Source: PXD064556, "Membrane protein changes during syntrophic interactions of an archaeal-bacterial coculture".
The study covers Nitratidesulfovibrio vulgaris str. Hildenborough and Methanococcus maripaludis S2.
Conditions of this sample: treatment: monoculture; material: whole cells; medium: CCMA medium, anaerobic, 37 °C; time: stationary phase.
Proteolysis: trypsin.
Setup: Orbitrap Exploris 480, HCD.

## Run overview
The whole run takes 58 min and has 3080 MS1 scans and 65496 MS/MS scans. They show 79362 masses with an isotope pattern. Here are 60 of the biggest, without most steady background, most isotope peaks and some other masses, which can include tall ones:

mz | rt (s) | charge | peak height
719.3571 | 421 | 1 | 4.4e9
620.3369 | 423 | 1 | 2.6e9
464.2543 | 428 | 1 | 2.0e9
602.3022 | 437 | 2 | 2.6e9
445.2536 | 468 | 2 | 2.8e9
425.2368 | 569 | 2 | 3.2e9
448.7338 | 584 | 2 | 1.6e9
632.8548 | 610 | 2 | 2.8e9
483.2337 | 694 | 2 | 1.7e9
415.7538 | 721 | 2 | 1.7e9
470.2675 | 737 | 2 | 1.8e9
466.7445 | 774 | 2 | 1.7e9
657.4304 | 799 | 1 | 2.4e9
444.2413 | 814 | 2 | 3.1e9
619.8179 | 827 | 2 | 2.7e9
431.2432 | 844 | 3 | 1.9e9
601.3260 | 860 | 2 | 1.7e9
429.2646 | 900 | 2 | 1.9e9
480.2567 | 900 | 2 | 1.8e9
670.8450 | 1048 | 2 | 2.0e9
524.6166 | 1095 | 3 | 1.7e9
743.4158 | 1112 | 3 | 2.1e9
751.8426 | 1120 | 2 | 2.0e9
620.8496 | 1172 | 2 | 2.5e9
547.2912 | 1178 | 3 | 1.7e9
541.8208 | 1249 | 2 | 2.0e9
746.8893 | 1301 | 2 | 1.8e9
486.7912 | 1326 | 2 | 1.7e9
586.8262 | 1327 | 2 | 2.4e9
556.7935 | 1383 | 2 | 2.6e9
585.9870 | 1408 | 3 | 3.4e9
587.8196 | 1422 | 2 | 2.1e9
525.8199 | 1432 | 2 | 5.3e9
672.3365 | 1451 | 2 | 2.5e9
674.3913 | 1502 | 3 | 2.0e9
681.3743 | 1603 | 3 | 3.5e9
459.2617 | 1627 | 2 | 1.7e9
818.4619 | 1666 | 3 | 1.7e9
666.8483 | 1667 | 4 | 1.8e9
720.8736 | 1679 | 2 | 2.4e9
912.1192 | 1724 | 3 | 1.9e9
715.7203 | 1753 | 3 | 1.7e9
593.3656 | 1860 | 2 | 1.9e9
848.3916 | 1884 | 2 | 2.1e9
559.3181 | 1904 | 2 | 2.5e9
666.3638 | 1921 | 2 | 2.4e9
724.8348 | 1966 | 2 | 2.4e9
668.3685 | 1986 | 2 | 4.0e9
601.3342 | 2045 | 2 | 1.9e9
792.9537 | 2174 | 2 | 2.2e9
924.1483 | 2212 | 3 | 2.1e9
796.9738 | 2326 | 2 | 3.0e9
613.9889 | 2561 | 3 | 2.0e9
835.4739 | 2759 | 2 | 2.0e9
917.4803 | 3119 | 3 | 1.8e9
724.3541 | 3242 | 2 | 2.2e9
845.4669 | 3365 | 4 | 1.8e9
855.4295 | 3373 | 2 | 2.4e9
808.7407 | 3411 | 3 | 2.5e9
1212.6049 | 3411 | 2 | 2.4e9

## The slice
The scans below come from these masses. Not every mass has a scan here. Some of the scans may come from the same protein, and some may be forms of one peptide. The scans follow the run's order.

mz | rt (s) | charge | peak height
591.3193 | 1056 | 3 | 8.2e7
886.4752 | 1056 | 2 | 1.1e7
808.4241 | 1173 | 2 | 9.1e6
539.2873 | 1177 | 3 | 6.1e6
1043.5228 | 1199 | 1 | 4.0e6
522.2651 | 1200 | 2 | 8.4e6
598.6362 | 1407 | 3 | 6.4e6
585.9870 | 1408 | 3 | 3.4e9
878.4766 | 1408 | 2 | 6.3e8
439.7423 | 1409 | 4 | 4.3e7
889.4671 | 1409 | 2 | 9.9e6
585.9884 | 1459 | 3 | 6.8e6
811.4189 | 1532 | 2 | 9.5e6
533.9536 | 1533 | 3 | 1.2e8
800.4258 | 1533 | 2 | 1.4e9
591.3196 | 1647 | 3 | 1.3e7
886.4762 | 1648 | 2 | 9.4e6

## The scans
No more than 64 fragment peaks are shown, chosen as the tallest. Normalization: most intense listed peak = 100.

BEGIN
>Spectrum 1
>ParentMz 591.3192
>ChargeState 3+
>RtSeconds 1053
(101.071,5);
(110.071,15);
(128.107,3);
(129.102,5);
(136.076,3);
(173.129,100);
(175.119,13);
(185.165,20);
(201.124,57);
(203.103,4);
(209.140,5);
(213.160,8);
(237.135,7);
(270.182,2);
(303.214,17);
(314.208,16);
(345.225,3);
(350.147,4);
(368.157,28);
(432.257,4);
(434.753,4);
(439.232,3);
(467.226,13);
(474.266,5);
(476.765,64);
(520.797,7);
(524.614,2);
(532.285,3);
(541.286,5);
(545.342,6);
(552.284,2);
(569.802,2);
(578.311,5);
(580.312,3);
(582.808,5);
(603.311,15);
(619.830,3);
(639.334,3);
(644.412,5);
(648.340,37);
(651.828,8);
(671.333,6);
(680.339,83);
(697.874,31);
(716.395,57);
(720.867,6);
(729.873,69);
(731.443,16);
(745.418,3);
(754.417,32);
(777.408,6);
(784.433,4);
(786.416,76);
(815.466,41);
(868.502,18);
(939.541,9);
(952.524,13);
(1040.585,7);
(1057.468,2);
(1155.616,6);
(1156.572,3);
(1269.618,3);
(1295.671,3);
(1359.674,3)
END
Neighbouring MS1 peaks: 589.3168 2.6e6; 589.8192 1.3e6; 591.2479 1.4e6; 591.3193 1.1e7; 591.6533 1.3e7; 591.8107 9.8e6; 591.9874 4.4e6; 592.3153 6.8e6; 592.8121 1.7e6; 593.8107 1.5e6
Explained peaks:
y1 +R 175.119
y2 +K 303.214
y3 +E 432.257
y4 +L 545.342
y5 +V 644.412
y6 +S 731.443
y7 +H 868.502
y7 2+ 434.753
y8 +A 939.541
y9 +T 1040.585
y9 2+ 520.797
y10 +D 1155.616
y10 2+ 578.311
y11 2+ +M[Oxidation] 651.828
y12 +G 1359.674
y12 2+ 680.339
y13 2+ +V 729.873
y14 2+ +I 786.416
y14 3+ 524.614
b2 +TV 201.124
b3 +I 314.208
y10-NH3 2+ 569.802
y11-CH4SO 2+ 619.830
y12-CH4SO 1295.671
y12-CH4SO 2+ 648.340
y12-H2O 2+ 671.333
y13-CH4SO 2+ 697.874
y13-H2O 2+ 720.867
y14-CH4SO 2+ 754.417
y14-H2O 2+ 777.408
a2 173.129
int. VI-CO 185.165
int. VI 213.160
int. IVG 270.182
imm(H) 110.071
Peptide candidates:
1) TVIVGM[Oxidation]DTAHSVLEKR - very high, 99%
Source protein: Methyl-coenzyme M reductase subunit alpha (mcrA, Q6LWZ5)

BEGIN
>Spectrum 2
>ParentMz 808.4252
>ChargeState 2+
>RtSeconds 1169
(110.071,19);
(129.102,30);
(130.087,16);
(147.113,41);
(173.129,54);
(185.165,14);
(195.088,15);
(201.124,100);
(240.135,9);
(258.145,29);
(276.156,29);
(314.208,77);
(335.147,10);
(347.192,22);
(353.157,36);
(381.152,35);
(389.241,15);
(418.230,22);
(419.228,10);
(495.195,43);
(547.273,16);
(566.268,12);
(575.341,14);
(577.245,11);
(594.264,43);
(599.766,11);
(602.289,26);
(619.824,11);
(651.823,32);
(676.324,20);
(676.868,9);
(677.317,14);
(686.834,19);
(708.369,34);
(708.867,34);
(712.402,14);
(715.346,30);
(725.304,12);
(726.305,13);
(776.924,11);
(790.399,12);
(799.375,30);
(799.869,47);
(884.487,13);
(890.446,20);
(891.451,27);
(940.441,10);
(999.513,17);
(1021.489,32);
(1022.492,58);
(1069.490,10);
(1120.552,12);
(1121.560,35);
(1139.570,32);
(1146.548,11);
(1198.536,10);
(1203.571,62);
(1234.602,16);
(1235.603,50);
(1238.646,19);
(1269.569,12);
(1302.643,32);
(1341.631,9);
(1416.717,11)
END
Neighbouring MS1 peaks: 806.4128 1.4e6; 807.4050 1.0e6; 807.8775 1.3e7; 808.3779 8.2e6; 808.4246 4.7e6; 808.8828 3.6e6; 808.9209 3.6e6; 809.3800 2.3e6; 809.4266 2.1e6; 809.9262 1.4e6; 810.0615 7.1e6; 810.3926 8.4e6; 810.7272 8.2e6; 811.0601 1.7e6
Relative to scan 1, the neutral mass is about 156.10 Da lighter. Recurring here: scan 1's b2 and b3. Moved by the same mass: that scan's y2 to 147.113 (y1 here), y3 to 276.156 (y2 here), y4 to 389.241 (y3 here), y6 to 575.341 (y5 here), y7 to 712.402 (y6 here).
Explained peaks:
y1 +K 147.113
y2 +E 276.156
y3 +L 389.241
y5 +SV 575.341
y6 +H 712.402
y8 +TA 884.487
y9 +D 999.513
y10 +M[Oxidation] 1146.548
y11 +G 1203.571
y11 2+ 602.289
y12 +V 1302.643
y12 2+ 651.823
y13 2+ +I 708.369
b2 +TV 201.124
b3 +I 314.208
y1-H2O 129.102
y1-NH3 130.087
y2-H2O 258.145
y11-CH4SO 1139.570
y12-CH4SO 1238.646
y12-CH4SO 2+ 619.824
a2 173.129
imm(H) 110.071
y13 2+ isotope 708.867
Peptide candidates:
1) TVIVGM[Oxidation]DTAHSVLEK - very high, 99%
Source protein: Methyl-coenzyme M reductase subunit alpha (mcrA, Q6LWZ5)
Looks chimeric with: ADGHNVMTIEEAAEK (2+, m/z 807.88): y3 347.192, b4 381.152, y4 418.230, b5 495.195, y5 547.273, b6 594.264, b7 725.304, y8 890.446, y9 1021.489, y10 1120.552, y11 1234.602

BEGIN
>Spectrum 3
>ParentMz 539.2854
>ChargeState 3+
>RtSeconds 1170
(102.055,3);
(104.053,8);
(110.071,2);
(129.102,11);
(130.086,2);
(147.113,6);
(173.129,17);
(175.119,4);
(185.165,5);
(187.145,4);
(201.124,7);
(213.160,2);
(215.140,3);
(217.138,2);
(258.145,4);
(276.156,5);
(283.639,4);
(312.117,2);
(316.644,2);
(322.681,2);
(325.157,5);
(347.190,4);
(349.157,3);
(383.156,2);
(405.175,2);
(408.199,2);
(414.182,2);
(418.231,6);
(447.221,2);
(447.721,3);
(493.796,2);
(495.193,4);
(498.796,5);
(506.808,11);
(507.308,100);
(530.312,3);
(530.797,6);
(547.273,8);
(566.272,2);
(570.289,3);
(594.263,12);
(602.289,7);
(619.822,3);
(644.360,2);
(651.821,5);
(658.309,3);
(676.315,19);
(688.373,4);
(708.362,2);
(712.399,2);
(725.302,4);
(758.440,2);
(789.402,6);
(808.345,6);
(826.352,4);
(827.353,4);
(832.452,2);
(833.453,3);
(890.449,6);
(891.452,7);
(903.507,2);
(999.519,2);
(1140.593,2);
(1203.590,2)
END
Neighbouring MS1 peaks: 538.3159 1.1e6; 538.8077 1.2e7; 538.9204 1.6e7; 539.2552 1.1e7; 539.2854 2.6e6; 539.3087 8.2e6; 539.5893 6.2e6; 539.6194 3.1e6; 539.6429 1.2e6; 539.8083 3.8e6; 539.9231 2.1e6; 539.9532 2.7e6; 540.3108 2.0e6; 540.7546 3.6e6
Same neutral mass as scan 2, at another charge and at about the same time. Recurring here: scan 2's b2, y1, y2, y6, y9, y11 2+, y12 2+ and y13 2+.
Explained peaks:
y1 +K 147.113
y2 +E 276.156
y6 712.399
y9 +DTA 999.519
y11 2+ +GM[Oxidation] 602.289
y12 2+ +V 651.821
y13 2+ +I 708.362
b2 +TV 201.124
y1-H2O 129.102
y1-NH3 130.086
y2-H2O 258.145
y11-CH4SO 2+ 570.289
y12-CH4SO 2+ 619.822
a2 173.129
imm(E) 102.055
imm(M) 104.053
imm(H) 110.071
Peptide candidates:
1) TVIVGM[Oxidation]DTAHSVLEK - very high, 99%
Source protein: Methyl-coenzyme M reductase subunit alpha (mcrA, Q6LWZ5)
Looks chimeric with: ADGHNVMTIEEAAEK (3+, m/z 538.92): y4 418.231, b5 495.193, y5 547.273, b6 594.263, y6 676.315, b7 725.302, y7 789.402, b8 826.352, y8 890.449

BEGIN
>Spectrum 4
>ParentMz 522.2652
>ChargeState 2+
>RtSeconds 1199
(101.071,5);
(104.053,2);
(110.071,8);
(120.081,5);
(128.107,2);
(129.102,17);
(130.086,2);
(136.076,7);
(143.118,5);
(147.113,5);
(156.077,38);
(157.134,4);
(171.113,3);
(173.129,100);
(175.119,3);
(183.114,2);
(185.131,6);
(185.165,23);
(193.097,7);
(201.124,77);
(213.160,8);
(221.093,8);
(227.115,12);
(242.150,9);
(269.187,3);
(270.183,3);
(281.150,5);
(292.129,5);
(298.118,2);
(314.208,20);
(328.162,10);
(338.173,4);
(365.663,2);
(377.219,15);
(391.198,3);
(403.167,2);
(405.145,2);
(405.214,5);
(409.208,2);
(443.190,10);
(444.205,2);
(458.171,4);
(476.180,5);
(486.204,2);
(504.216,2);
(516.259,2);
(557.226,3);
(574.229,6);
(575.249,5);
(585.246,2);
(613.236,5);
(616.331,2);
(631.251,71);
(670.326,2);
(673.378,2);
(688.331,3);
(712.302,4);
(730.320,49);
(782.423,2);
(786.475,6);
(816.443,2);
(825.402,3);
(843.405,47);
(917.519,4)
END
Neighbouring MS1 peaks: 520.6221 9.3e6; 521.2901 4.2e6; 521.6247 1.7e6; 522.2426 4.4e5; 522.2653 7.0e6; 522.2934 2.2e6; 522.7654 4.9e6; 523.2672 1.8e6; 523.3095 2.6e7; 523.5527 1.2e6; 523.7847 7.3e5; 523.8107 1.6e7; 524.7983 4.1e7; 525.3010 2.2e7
Compared with scan 2, this peptide measures about 572.32 Da lighter. Shared peaks include scan 2's b2 and b3. Shifted by that mass, divided by the ion's charge: scan 2's y10 to 574.229 (y5 here), y11 to 631.251 (y6 here), y12 to 730.320 (y7 here), y12 2+ to 365.663 (y7 2+ here).
Explained peaks:
y1 +H 156.077
y2 +A 227.115
y3 +T 328.162
y4 +D 443.190
y5 +M 574.229
y6 +G 631.251
y7 +V 730.320
y7 2+ 365.663
y8 +I 843.405
b2 +TV 201.124
b3 +I 314.208
y6-H2O 613.236
b2-H2O 183.114
a2 173.129
int. VI-CO 185.165
int. VI 213.160
int. IVG 270.183
int. VGMD 403.167
int. GMDT 405.145
imm(M) 104.053
imm(H) 110.071
Peptide candidates:
1) TVIVGMDTAH - very high, 99%
Source protein: Methyl-coenzyme M reductase subunit alpha (mcrA, Q6LWZ5)

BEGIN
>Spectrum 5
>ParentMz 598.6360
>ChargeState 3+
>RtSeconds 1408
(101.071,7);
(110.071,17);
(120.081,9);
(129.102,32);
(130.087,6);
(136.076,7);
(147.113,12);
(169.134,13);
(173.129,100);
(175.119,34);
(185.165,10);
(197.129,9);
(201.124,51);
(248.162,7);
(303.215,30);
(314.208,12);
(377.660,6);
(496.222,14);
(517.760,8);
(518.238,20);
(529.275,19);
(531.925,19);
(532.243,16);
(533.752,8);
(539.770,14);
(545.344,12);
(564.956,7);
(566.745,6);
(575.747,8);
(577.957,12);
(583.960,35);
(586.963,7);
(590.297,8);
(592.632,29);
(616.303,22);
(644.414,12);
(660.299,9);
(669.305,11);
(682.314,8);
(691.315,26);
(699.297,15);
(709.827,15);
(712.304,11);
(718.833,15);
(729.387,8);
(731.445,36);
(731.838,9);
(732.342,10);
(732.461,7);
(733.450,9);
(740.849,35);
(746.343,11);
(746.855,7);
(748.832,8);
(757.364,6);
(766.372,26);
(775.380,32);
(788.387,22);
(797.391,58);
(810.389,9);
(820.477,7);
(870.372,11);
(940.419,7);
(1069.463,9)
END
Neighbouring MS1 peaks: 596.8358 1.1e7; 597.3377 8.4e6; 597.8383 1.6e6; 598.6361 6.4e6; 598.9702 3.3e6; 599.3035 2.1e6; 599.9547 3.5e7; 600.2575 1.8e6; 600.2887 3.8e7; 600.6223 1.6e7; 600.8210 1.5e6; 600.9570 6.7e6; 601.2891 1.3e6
Against scan 1, the neutral mass is about 21.95 Da heavier. Recurring here: scan 1's b2, b3, y1, y2, y4, y5 and y6. Moved by the same mass, divided by the ion's charge: that scan's y12 2+ to 691.315, y13 2+ to 740.849, y14 2+ to 797.391.
Explained peaks:
y1 +R 175.119
y2 +K 303.215
y4 +LE 545.344
y5 +V 644.414
y6 +S 731.445
y12 2+ 691.315
y13 2+ +V 740.849
y14 2+ +I 797.391
y15 3+ +V 564.956
b2 +TV 201.124
b3 +I 314.208
b11 2+ 575.747
b14 2+ +VLE 746.343
b15 2+ +K 810.389
y12-H2O 2+ 682.314
y13-H2O 2+ 731.838
y13-NH3 2+ 732.342
y14-H2O 2+ 788.387
b11-H2O 2+ 566.745
a2 173.129
parent-H2O 3+ 592.632
imm(H) 110.071
Peptide candidates:
1) TVIVGMDTAHSVLEKR plus a calcium ion in place of two protons (+37.947 Da), site not determined - high, 90%
Source protein: Methyl-coenzyme M reductase subunit alpha (mcrA, Q6LWZ5)

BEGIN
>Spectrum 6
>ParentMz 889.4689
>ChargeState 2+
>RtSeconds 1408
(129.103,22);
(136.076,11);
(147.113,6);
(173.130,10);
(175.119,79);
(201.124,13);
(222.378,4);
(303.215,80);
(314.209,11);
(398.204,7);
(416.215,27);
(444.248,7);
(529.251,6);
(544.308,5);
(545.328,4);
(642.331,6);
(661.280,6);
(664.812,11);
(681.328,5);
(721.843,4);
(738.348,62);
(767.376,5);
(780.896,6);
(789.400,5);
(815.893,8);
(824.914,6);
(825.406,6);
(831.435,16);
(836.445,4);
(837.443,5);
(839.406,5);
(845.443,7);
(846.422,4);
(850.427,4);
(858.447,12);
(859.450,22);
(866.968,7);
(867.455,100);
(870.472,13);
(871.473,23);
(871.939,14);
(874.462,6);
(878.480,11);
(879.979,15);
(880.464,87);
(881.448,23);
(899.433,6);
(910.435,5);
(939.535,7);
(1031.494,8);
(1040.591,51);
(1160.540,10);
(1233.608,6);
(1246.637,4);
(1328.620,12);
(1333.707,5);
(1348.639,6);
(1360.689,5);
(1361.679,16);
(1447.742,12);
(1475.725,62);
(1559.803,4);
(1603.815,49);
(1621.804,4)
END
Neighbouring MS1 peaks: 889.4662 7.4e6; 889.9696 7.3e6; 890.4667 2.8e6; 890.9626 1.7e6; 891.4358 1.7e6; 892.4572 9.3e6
Relative to scan 1, this peptide measures about 5.99 Da heavier. The peaks in common include that scan's b2, b3, y1, y2, y8 and y9.
Explained peaks:
y1 +R 175.119
y2 +K 303.215
y8 939.535
y9 +T 1040.591
b2 +TV 201.124
b3 +I 314.209
b7 738.348
b8 +T 839.406
b9 +A 910.435
b12 +HSV 1233.608
b14 +LE 1475.725
b15 +K 1603.815
y12-NH3 1348.639
y14-H2O 1559.803
y14-NH3 2+ 780.896
a2 173.130
parent-H2O 2+ 880.464
Peptide candidates:
1) TVIVGMDTAHSVLEKR + a sodium ion in place of a proton (+21.982 Da) (site open) - high, 90%
Source protein: Methyl-coenzyme M reductase subunit alpha (mcrA, Q6LWZ5)

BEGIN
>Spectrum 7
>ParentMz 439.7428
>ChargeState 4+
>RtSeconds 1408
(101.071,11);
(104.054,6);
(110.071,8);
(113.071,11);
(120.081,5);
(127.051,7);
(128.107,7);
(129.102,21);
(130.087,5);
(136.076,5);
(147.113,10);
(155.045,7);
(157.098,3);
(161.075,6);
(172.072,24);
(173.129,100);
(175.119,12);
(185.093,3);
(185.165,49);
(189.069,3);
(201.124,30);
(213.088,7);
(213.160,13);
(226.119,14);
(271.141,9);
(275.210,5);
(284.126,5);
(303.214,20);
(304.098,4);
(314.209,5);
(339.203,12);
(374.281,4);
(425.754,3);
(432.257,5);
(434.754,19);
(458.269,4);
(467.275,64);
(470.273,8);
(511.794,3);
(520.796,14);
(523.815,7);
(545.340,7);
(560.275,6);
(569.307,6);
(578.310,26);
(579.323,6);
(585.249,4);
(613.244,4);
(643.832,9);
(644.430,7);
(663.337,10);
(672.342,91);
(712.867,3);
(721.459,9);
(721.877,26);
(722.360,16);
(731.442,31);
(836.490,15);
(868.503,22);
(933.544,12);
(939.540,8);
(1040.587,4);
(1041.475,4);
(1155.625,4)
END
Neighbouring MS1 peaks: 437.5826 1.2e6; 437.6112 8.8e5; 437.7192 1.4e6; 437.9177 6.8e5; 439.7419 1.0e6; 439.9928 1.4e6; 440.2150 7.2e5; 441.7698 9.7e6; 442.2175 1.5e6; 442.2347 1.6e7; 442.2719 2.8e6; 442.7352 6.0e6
Relative to scan 1, this peptide measures about 15.99 Da lighter. Shared peaks include scan 1's y4, y6, y7, y7 2+, y8, y9, y9 2+ and y10 2+. Moved by the same mass, divided by the ion's charge: scan 1's y11 2+ to 643.832, y12 2+ to 672.342, y13 2+ to 721.877.
Explained peaks:
y1 +R 175.119
y2 +K 303.214
y3 +E 432.257
y4 +L 545.340
y6 +SV 731.442
y7 +H 868.503
y7 2+ 434.754
y8 +A 939.540
y8 2+ 470.273
y9 +T 1040.587
y9 2+ 520.796
y10 2+ +D 578.310
y11 2+ +M 643.832
y12 2+ +G 672.342
y13 2+ +V 721.877
b2 +TV 201.124
b3 +I 314.209
y7-H2O 2+ 425.754
y9-H2O 2+ 511.794
y10-H2O 2+ 569.307
y12-H2O 2+ 663.337
y13-H2O 2+ 712.867
a2 173.129
int. VG-CO 129.102
int. VG 157.098
int. GM-CO 161.075
int. VI-CO 185.165
int. GM 189.069
int. VI 213.160
int. GMD 304.098
imm(M) 104.054
imm(H) 110.071
Peptide candidates:
1) TVIVGMDTAHSVLEKR - very high, 99%
Source protein: Methyl-coenzyme M reductase subunit alpha (mcrA, Q6LWZ5)
Looks chimeric with: GNVLPDAYLVKK (3+, m/z 439.59): y1 147.113, b2 172.072, b3 271.141, y2 275.210, y6 721.459, y7 836.490, y8 933.544

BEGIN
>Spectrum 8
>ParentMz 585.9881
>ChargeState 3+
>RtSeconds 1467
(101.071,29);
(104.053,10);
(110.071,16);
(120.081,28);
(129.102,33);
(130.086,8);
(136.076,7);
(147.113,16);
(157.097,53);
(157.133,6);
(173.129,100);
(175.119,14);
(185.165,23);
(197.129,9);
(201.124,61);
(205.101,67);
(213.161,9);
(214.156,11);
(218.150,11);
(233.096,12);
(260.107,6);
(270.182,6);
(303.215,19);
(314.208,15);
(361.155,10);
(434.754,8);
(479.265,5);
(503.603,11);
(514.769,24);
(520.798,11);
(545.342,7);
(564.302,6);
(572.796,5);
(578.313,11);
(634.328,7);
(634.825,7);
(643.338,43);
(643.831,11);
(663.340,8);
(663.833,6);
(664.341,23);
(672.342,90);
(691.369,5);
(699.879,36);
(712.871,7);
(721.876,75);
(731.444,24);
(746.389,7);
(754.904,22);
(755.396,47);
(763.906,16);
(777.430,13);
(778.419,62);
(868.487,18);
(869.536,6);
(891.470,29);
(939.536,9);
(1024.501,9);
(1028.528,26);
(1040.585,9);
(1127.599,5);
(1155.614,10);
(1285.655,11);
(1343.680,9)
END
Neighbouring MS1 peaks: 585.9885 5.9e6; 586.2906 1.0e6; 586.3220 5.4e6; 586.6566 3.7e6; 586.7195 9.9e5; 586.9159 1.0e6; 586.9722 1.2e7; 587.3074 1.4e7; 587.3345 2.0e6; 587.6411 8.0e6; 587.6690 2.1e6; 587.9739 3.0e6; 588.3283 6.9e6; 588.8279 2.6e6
The same neutral mass as scan 7, at another charge. Recurring here: scan 7's y7 2+, y8, y9, y9 2+, y10 2+, y11 2+, y12 2+ and y13 2+.
Explained peaks:
y1 +R 175.119
y2 +K 303.215
y4 +LE 545.342
y6 +SV 731.444
y7 2+ +H 434.754
y8 +A 939.536
y9 +T 1040.585
y9 2+ 520.798
y10 +D 1155.614
y10 2+ 578.313
y11 2+ +M 643.831
y12 +G 1343.680
y12 2+ 672.342
y13 2+ +V 721.876
y14 2+ +I 778.419
b2 +TV 201.124
b3 +I 314.208
y11-H2O 2+ 634.825
y12-H2O 2+ 663.340
y12-NH3 2+ 663.833
y13-H2O 2+ 712.871
a2 173.129
int. VG-CO 129.102
int. VG 157.097
int. VI-CO 185.165
int. VI 213.161
int. IVG 270.182
imm(M) 104.053
imm(H) 110.071
Peptide candidates:
1) TVIVGMDTAHSVLEKR - very high, 99%
Source protein: Methyl-coenzyme M reductase subunit alpha (mcrA, Q6LWZ5)

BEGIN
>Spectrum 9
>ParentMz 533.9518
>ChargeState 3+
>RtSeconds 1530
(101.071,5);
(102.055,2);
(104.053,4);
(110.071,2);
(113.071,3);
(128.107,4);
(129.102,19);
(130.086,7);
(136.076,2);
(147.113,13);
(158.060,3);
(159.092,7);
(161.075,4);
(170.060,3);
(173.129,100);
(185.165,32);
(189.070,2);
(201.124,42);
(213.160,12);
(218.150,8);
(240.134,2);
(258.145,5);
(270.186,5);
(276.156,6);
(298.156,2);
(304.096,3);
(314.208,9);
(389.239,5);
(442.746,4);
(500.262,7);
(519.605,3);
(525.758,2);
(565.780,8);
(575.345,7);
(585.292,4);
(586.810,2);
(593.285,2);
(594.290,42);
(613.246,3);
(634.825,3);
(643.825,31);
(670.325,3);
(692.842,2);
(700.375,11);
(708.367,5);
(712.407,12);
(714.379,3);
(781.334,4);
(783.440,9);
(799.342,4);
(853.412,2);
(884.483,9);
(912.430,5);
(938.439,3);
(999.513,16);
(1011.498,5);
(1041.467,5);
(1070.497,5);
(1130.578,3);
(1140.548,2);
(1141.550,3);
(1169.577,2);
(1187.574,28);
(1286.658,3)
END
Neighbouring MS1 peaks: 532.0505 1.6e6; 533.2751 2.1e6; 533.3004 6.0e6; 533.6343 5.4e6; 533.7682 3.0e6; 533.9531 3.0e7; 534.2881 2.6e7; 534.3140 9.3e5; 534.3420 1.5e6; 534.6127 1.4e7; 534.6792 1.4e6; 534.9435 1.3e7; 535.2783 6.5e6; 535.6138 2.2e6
Compared with scan 3, the neutral mass is about 16.00 Da lighter. Shared peaks include scan 3's b2, y1, y2, y6 and y9. Moved by the same mass, divided by the ion's charge: that scan's y11 2+ to 594.290, y12 2+ to 643.825.
Explained peaks:
y1 +K 147.113
y2 +E 276.156
y3 +L 389.239
y5 +SV 575.345
y6 +H 712.407
y7 +A 783.440
y8 +T 884.483
y8 2+ 442.746
y9 +D 999.513
y9 2+ 500.262
y10 2+ +M 565.780
y11 +G 1187.574
y11 2+ 594.290
y12 2+ +V 643.825
b2 +TV 201.124
b3 +I 314.208
y1-H2O 129.102
y1-NH3 130.086
y2-H2O 258.145
y11-H2O 2+ 585.292
y12-H2O 2+ 634.825
a2 173.129
int. GM-CO 161.075
int. VI-CO 185.165
int. GM 189.070
int. VI 213.160
int. GMD 304.096
imm(E) 102.055
imm(M) 104.053
imm(H) 110.071
Peptide candidates:
1) TVIVGMDTAHSVLEK - very high, 99%
Source protein: Methyl-coenzyme M reductase subunit alpha (mcrA, Q6LWZ5)

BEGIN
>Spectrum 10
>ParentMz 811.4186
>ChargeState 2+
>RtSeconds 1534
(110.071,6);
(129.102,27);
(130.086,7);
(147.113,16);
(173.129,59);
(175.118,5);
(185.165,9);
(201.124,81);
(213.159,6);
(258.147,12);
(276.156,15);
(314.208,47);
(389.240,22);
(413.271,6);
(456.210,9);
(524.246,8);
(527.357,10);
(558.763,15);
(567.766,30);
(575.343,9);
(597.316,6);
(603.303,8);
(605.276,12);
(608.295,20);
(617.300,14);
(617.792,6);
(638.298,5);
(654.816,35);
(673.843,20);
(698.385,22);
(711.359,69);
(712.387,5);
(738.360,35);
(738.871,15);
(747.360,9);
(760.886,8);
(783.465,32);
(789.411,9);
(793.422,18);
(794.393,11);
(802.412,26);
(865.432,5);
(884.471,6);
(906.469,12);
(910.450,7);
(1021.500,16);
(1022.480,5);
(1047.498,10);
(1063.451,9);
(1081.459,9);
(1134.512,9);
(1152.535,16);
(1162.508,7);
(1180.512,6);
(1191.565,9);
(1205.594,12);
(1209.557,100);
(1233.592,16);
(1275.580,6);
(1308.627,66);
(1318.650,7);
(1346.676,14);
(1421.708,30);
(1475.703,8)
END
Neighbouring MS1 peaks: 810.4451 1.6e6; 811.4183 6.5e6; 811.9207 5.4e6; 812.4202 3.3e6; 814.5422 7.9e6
Against scan 9, this peptide measures about 21.99 Da heavier. Shared peaks include scan 9's b2, b3, y1, y2, y3 and y5. Moved by the same mass, divided by the ion's charge: scan 9's y9 to 1021.500, y11 to 1209.557, y11 2+ to 605.276, y12 2+ to 654.816.
Explained peaks:
y1 +K 147.113
y2 +E 276.156
y3 +L 389.240
y5 +SV 575.343
y9 1021.500
y10 +M 1152.535
y11 +G 1209.557
y11 2+ 605.276
y12 +V 1308.627
y12 2+ 654.816
y13 +I 1421.708
y13 2+ 711.359
y14 2+ +V 760.886
b2 +TV 201.124
b3 +I 314.208
b10 1047.498
b10 2+ 524.246
b11 2+ +S 567.766
b12 +V 1233.592
b12 2+ 617.300
b13 +L 1346.676
b13 2+ 673.843
y1-H2O 129.102
y1-NH3 130.086
y2-H2O 258.147
b11-H2O 2+ 558.763
b12-H2O 2+ 608.295
a2 173.129
a12 1205.594
parent-H2O 2+ 802.412
int. VI-CO 185.165
int. VI 213.159
imm(H) 110.071
Peptide candidates:
1) TVIVGMDTAHSVLEK, carrying a sodium ion in place of a proton (+21.982 Da) at an undetermined site - high, 90%
Source protein: Methyl-coenzyme M reductase subunit alpha (mcrA, Q6LWZ5)

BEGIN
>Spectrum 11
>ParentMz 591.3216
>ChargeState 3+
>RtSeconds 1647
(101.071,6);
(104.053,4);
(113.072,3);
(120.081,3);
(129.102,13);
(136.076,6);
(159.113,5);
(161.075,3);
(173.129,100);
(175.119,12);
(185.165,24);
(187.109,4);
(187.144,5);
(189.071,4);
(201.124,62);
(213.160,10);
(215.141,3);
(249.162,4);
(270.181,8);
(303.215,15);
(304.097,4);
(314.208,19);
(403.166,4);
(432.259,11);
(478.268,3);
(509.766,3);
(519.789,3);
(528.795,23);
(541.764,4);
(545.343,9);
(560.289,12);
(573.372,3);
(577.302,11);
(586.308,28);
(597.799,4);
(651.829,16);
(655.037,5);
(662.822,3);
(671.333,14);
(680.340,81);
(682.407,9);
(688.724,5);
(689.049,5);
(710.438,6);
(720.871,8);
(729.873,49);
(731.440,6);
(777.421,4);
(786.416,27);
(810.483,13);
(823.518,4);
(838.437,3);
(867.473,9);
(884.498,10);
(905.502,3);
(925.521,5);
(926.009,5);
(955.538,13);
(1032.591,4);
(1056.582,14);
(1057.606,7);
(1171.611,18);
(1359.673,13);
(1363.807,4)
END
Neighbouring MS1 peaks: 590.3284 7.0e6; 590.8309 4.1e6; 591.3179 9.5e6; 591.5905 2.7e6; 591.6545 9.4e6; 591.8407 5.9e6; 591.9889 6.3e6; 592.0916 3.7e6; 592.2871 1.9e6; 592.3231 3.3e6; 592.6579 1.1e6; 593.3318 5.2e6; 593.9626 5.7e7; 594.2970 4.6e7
Same precursor as scan 1, but 10 min later. A modification may sit on another residue here, which would move the fragments between the two sites. Shared peaks include scan 1's y3, y4, y6, y11 2+, y12, y12 2+, y13 2+ and y14 2+.
Explained peaks:
y1 +R 175.119
y2 +K 303.215
y3 +E 432.259
y4 +L 545.343
y6 +SV 731.440
y7 +H[Oxidation] 884.498
y8 +A 955.538
y8 2+ 478.268
y9 +T 1056.582
y9 2+ 528.795
y10 +D 1171.611
y10 2+ 586.308
y11 2+ +M 651.829
y12 +G 1359.673
y12 2+ 680.340
y13 2+ +V 729.873
y14 2+ +I 786.416
b2 +TV 201.124
b3 +I 314.208
y7-NH3 867.473
y9-H2O 2+ 519.789
y10-H2O 2+ 577.302
y12-H2O 2+ 671.333
y13-H2O 2+ 720.871
a2 173.129
int. SV-CO 159.113
int. GM-CO 161.075
int. VI-CO 185.165
int. SV 187.109
int. GM 189.071
int. VI 213.160
int. IVG 270.181
int. GMD 304.097
int. VGMD 403.166
imm(M) 104.053
Peptide candidates:
1) TVIVGMDTAH[Oxidation]SVLEKR - very high, 99%
Source protein: Methyl-coenzyme M reductase subunit alpha (mcrA, Q6LWZ5)

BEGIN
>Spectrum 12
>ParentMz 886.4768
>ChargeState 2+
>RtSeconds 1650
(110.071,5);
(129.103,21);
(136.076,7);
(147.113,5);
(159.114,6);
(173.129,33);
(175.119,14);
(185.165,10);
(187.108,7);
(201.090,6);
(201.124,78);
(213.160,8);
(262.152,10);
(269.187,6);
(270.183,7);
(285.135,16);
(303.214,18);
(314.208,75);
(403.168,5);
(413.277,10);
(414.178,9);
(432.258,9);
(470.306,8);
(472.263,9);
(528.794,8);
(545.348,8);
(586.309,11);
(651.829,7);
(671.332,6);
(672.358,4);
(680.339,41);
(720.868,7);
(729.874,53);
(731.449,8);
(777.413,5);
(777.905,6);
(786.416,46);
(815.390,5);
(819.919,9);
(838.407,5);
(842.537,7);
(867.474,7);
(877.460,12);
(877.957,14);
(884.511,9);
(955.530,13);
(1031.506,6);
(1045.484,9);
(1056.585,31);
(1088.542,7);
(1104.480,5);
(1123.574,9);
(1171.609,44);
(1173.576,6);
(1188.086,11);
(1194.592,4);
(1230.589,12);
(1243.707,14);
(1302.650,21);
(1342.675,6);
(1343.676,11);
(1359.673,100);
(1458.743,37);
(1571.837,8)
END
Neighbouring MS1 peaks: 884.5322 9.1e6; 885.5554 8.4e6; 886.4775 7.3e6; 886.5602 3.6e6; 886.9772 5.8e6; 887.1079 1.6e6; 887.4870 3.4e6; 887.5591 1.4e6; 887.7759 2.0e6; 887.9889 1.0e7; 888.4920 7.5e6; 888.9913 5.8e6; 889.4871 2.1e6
Same neutral mass as scan 1, at another charge, but 10 min later. A modification may sit on another residue here, which would move the fragments between the two sites. Shared peaks include that scan's y3, y4, y6, y11 2+, y12, y12 2+, y13 2+ and y14 2+.
Explained peaks:
y1 +R 175.119
y2 +K 303.214
y3 +E 432.258
y4 +L 545.348
y6 +SV 731.449
y8 +AH[Oxidation] 955.530
y9 +T 1056.585
y9 2+ 528.794
y10 +D 1171.609
y10 2+ 586.309
y11 +M 1302.650
y11 2+ 651.829
y12 +G 1359.673
y12 2+ 680.339
y13 +V 1458.743
y13 2+ 729.874
y14 +I 1571.837
y14 2+ 786.416
b2 +TV 201.124
b3 +I 314.208
b4 +V 413.277
y7-NH3 867.474
y12-H2O 2+ 671.332
y13-H2O 2+ 720.868
y14-H2O 2+ 777.413
y14-NH3 2+ 777.905
a2 173.129
parent-NH3 2+ 877.957
int. SV-CO 159.114
int. VI-CO 185.165
int. SV 187.108
int. VI 213.160
int. IVG 270.183
int. VGMD 403.168
imm(H) 110.071
Peptide candidates:
1) TVIVGMDTAH[Oxidation]SVLEKR - very high, 99%
Source protein: Methyl-coenzyme M reductase subunit alpha (mcrA, Q6LWZ5)

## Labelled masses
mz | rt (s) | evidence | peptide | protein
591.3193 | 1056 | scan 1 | TVIVGM[Oxidation]DTAHSVLEKR | mcrA
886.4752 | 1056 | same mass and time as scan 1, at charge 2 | TVIVGM[Oxidation]DTAHSVLEKR | mcrA
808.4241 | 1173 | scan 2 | TVIVGM[Oxidation]DTAHSVLEK | mcrA
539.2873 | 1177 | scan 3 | TVIVGM[Oxidation]DTAHSVLEK | mcrA
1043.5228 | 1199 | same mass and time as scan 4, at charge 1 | TVIVGMDTAH | mcrA
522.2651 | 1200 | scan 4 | TVIVGMDTAH | mcrA
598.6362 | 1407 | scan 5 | TVIVGMDTAHSVLEKR with a calcium ion in place of two protons (+37.947 Da) (unlocalised) | mcrA
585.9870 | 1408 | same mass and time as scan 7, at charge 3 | TVIVGMDTAHSVLEKR | mcrA
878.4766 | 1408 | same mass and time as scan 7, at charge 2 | TVIVGMDTAHSVLEKR | mcrA
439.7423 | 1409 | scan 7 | TVIVGMDTAHSVLEKR | mcrA
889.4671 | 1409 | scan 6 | TVIVGMDTAHSVLEKR and a sodium ion in place of a proton (+21.982 Da), position not fixed by the fragments | mcrA
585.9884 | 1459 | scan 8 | TVIVGMDTAHSVLEKR | mcrA
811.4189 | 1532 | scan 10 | TVIVGMDTAHSVLEK plus a sodium ion in place of a proton (+21.982 Da), site not determined | mcrA
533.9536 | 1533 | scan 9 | TVIVGMDTAHSVLEK | mcrA
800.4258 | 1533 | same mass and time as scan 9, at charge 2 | TVIVGMDTAHSVLEK | mcrA
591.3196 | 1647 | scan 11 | TVIVGMDTAH[Oxidation]SVLEKR | mcrA
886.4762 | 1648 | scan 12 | TVIVGMDTAH[Oxidation]SVLEKR | mcrA

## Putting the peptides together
- Scans 1, 2, 3, 4, 5, 6, 7, 8, 9, 10, 11 and 12: 3 peptides of Methyl-coenzyme M reductase subunit alpha (mcrA, Q6LWZ5). These scans cover residues 108-123 of its 553 residues.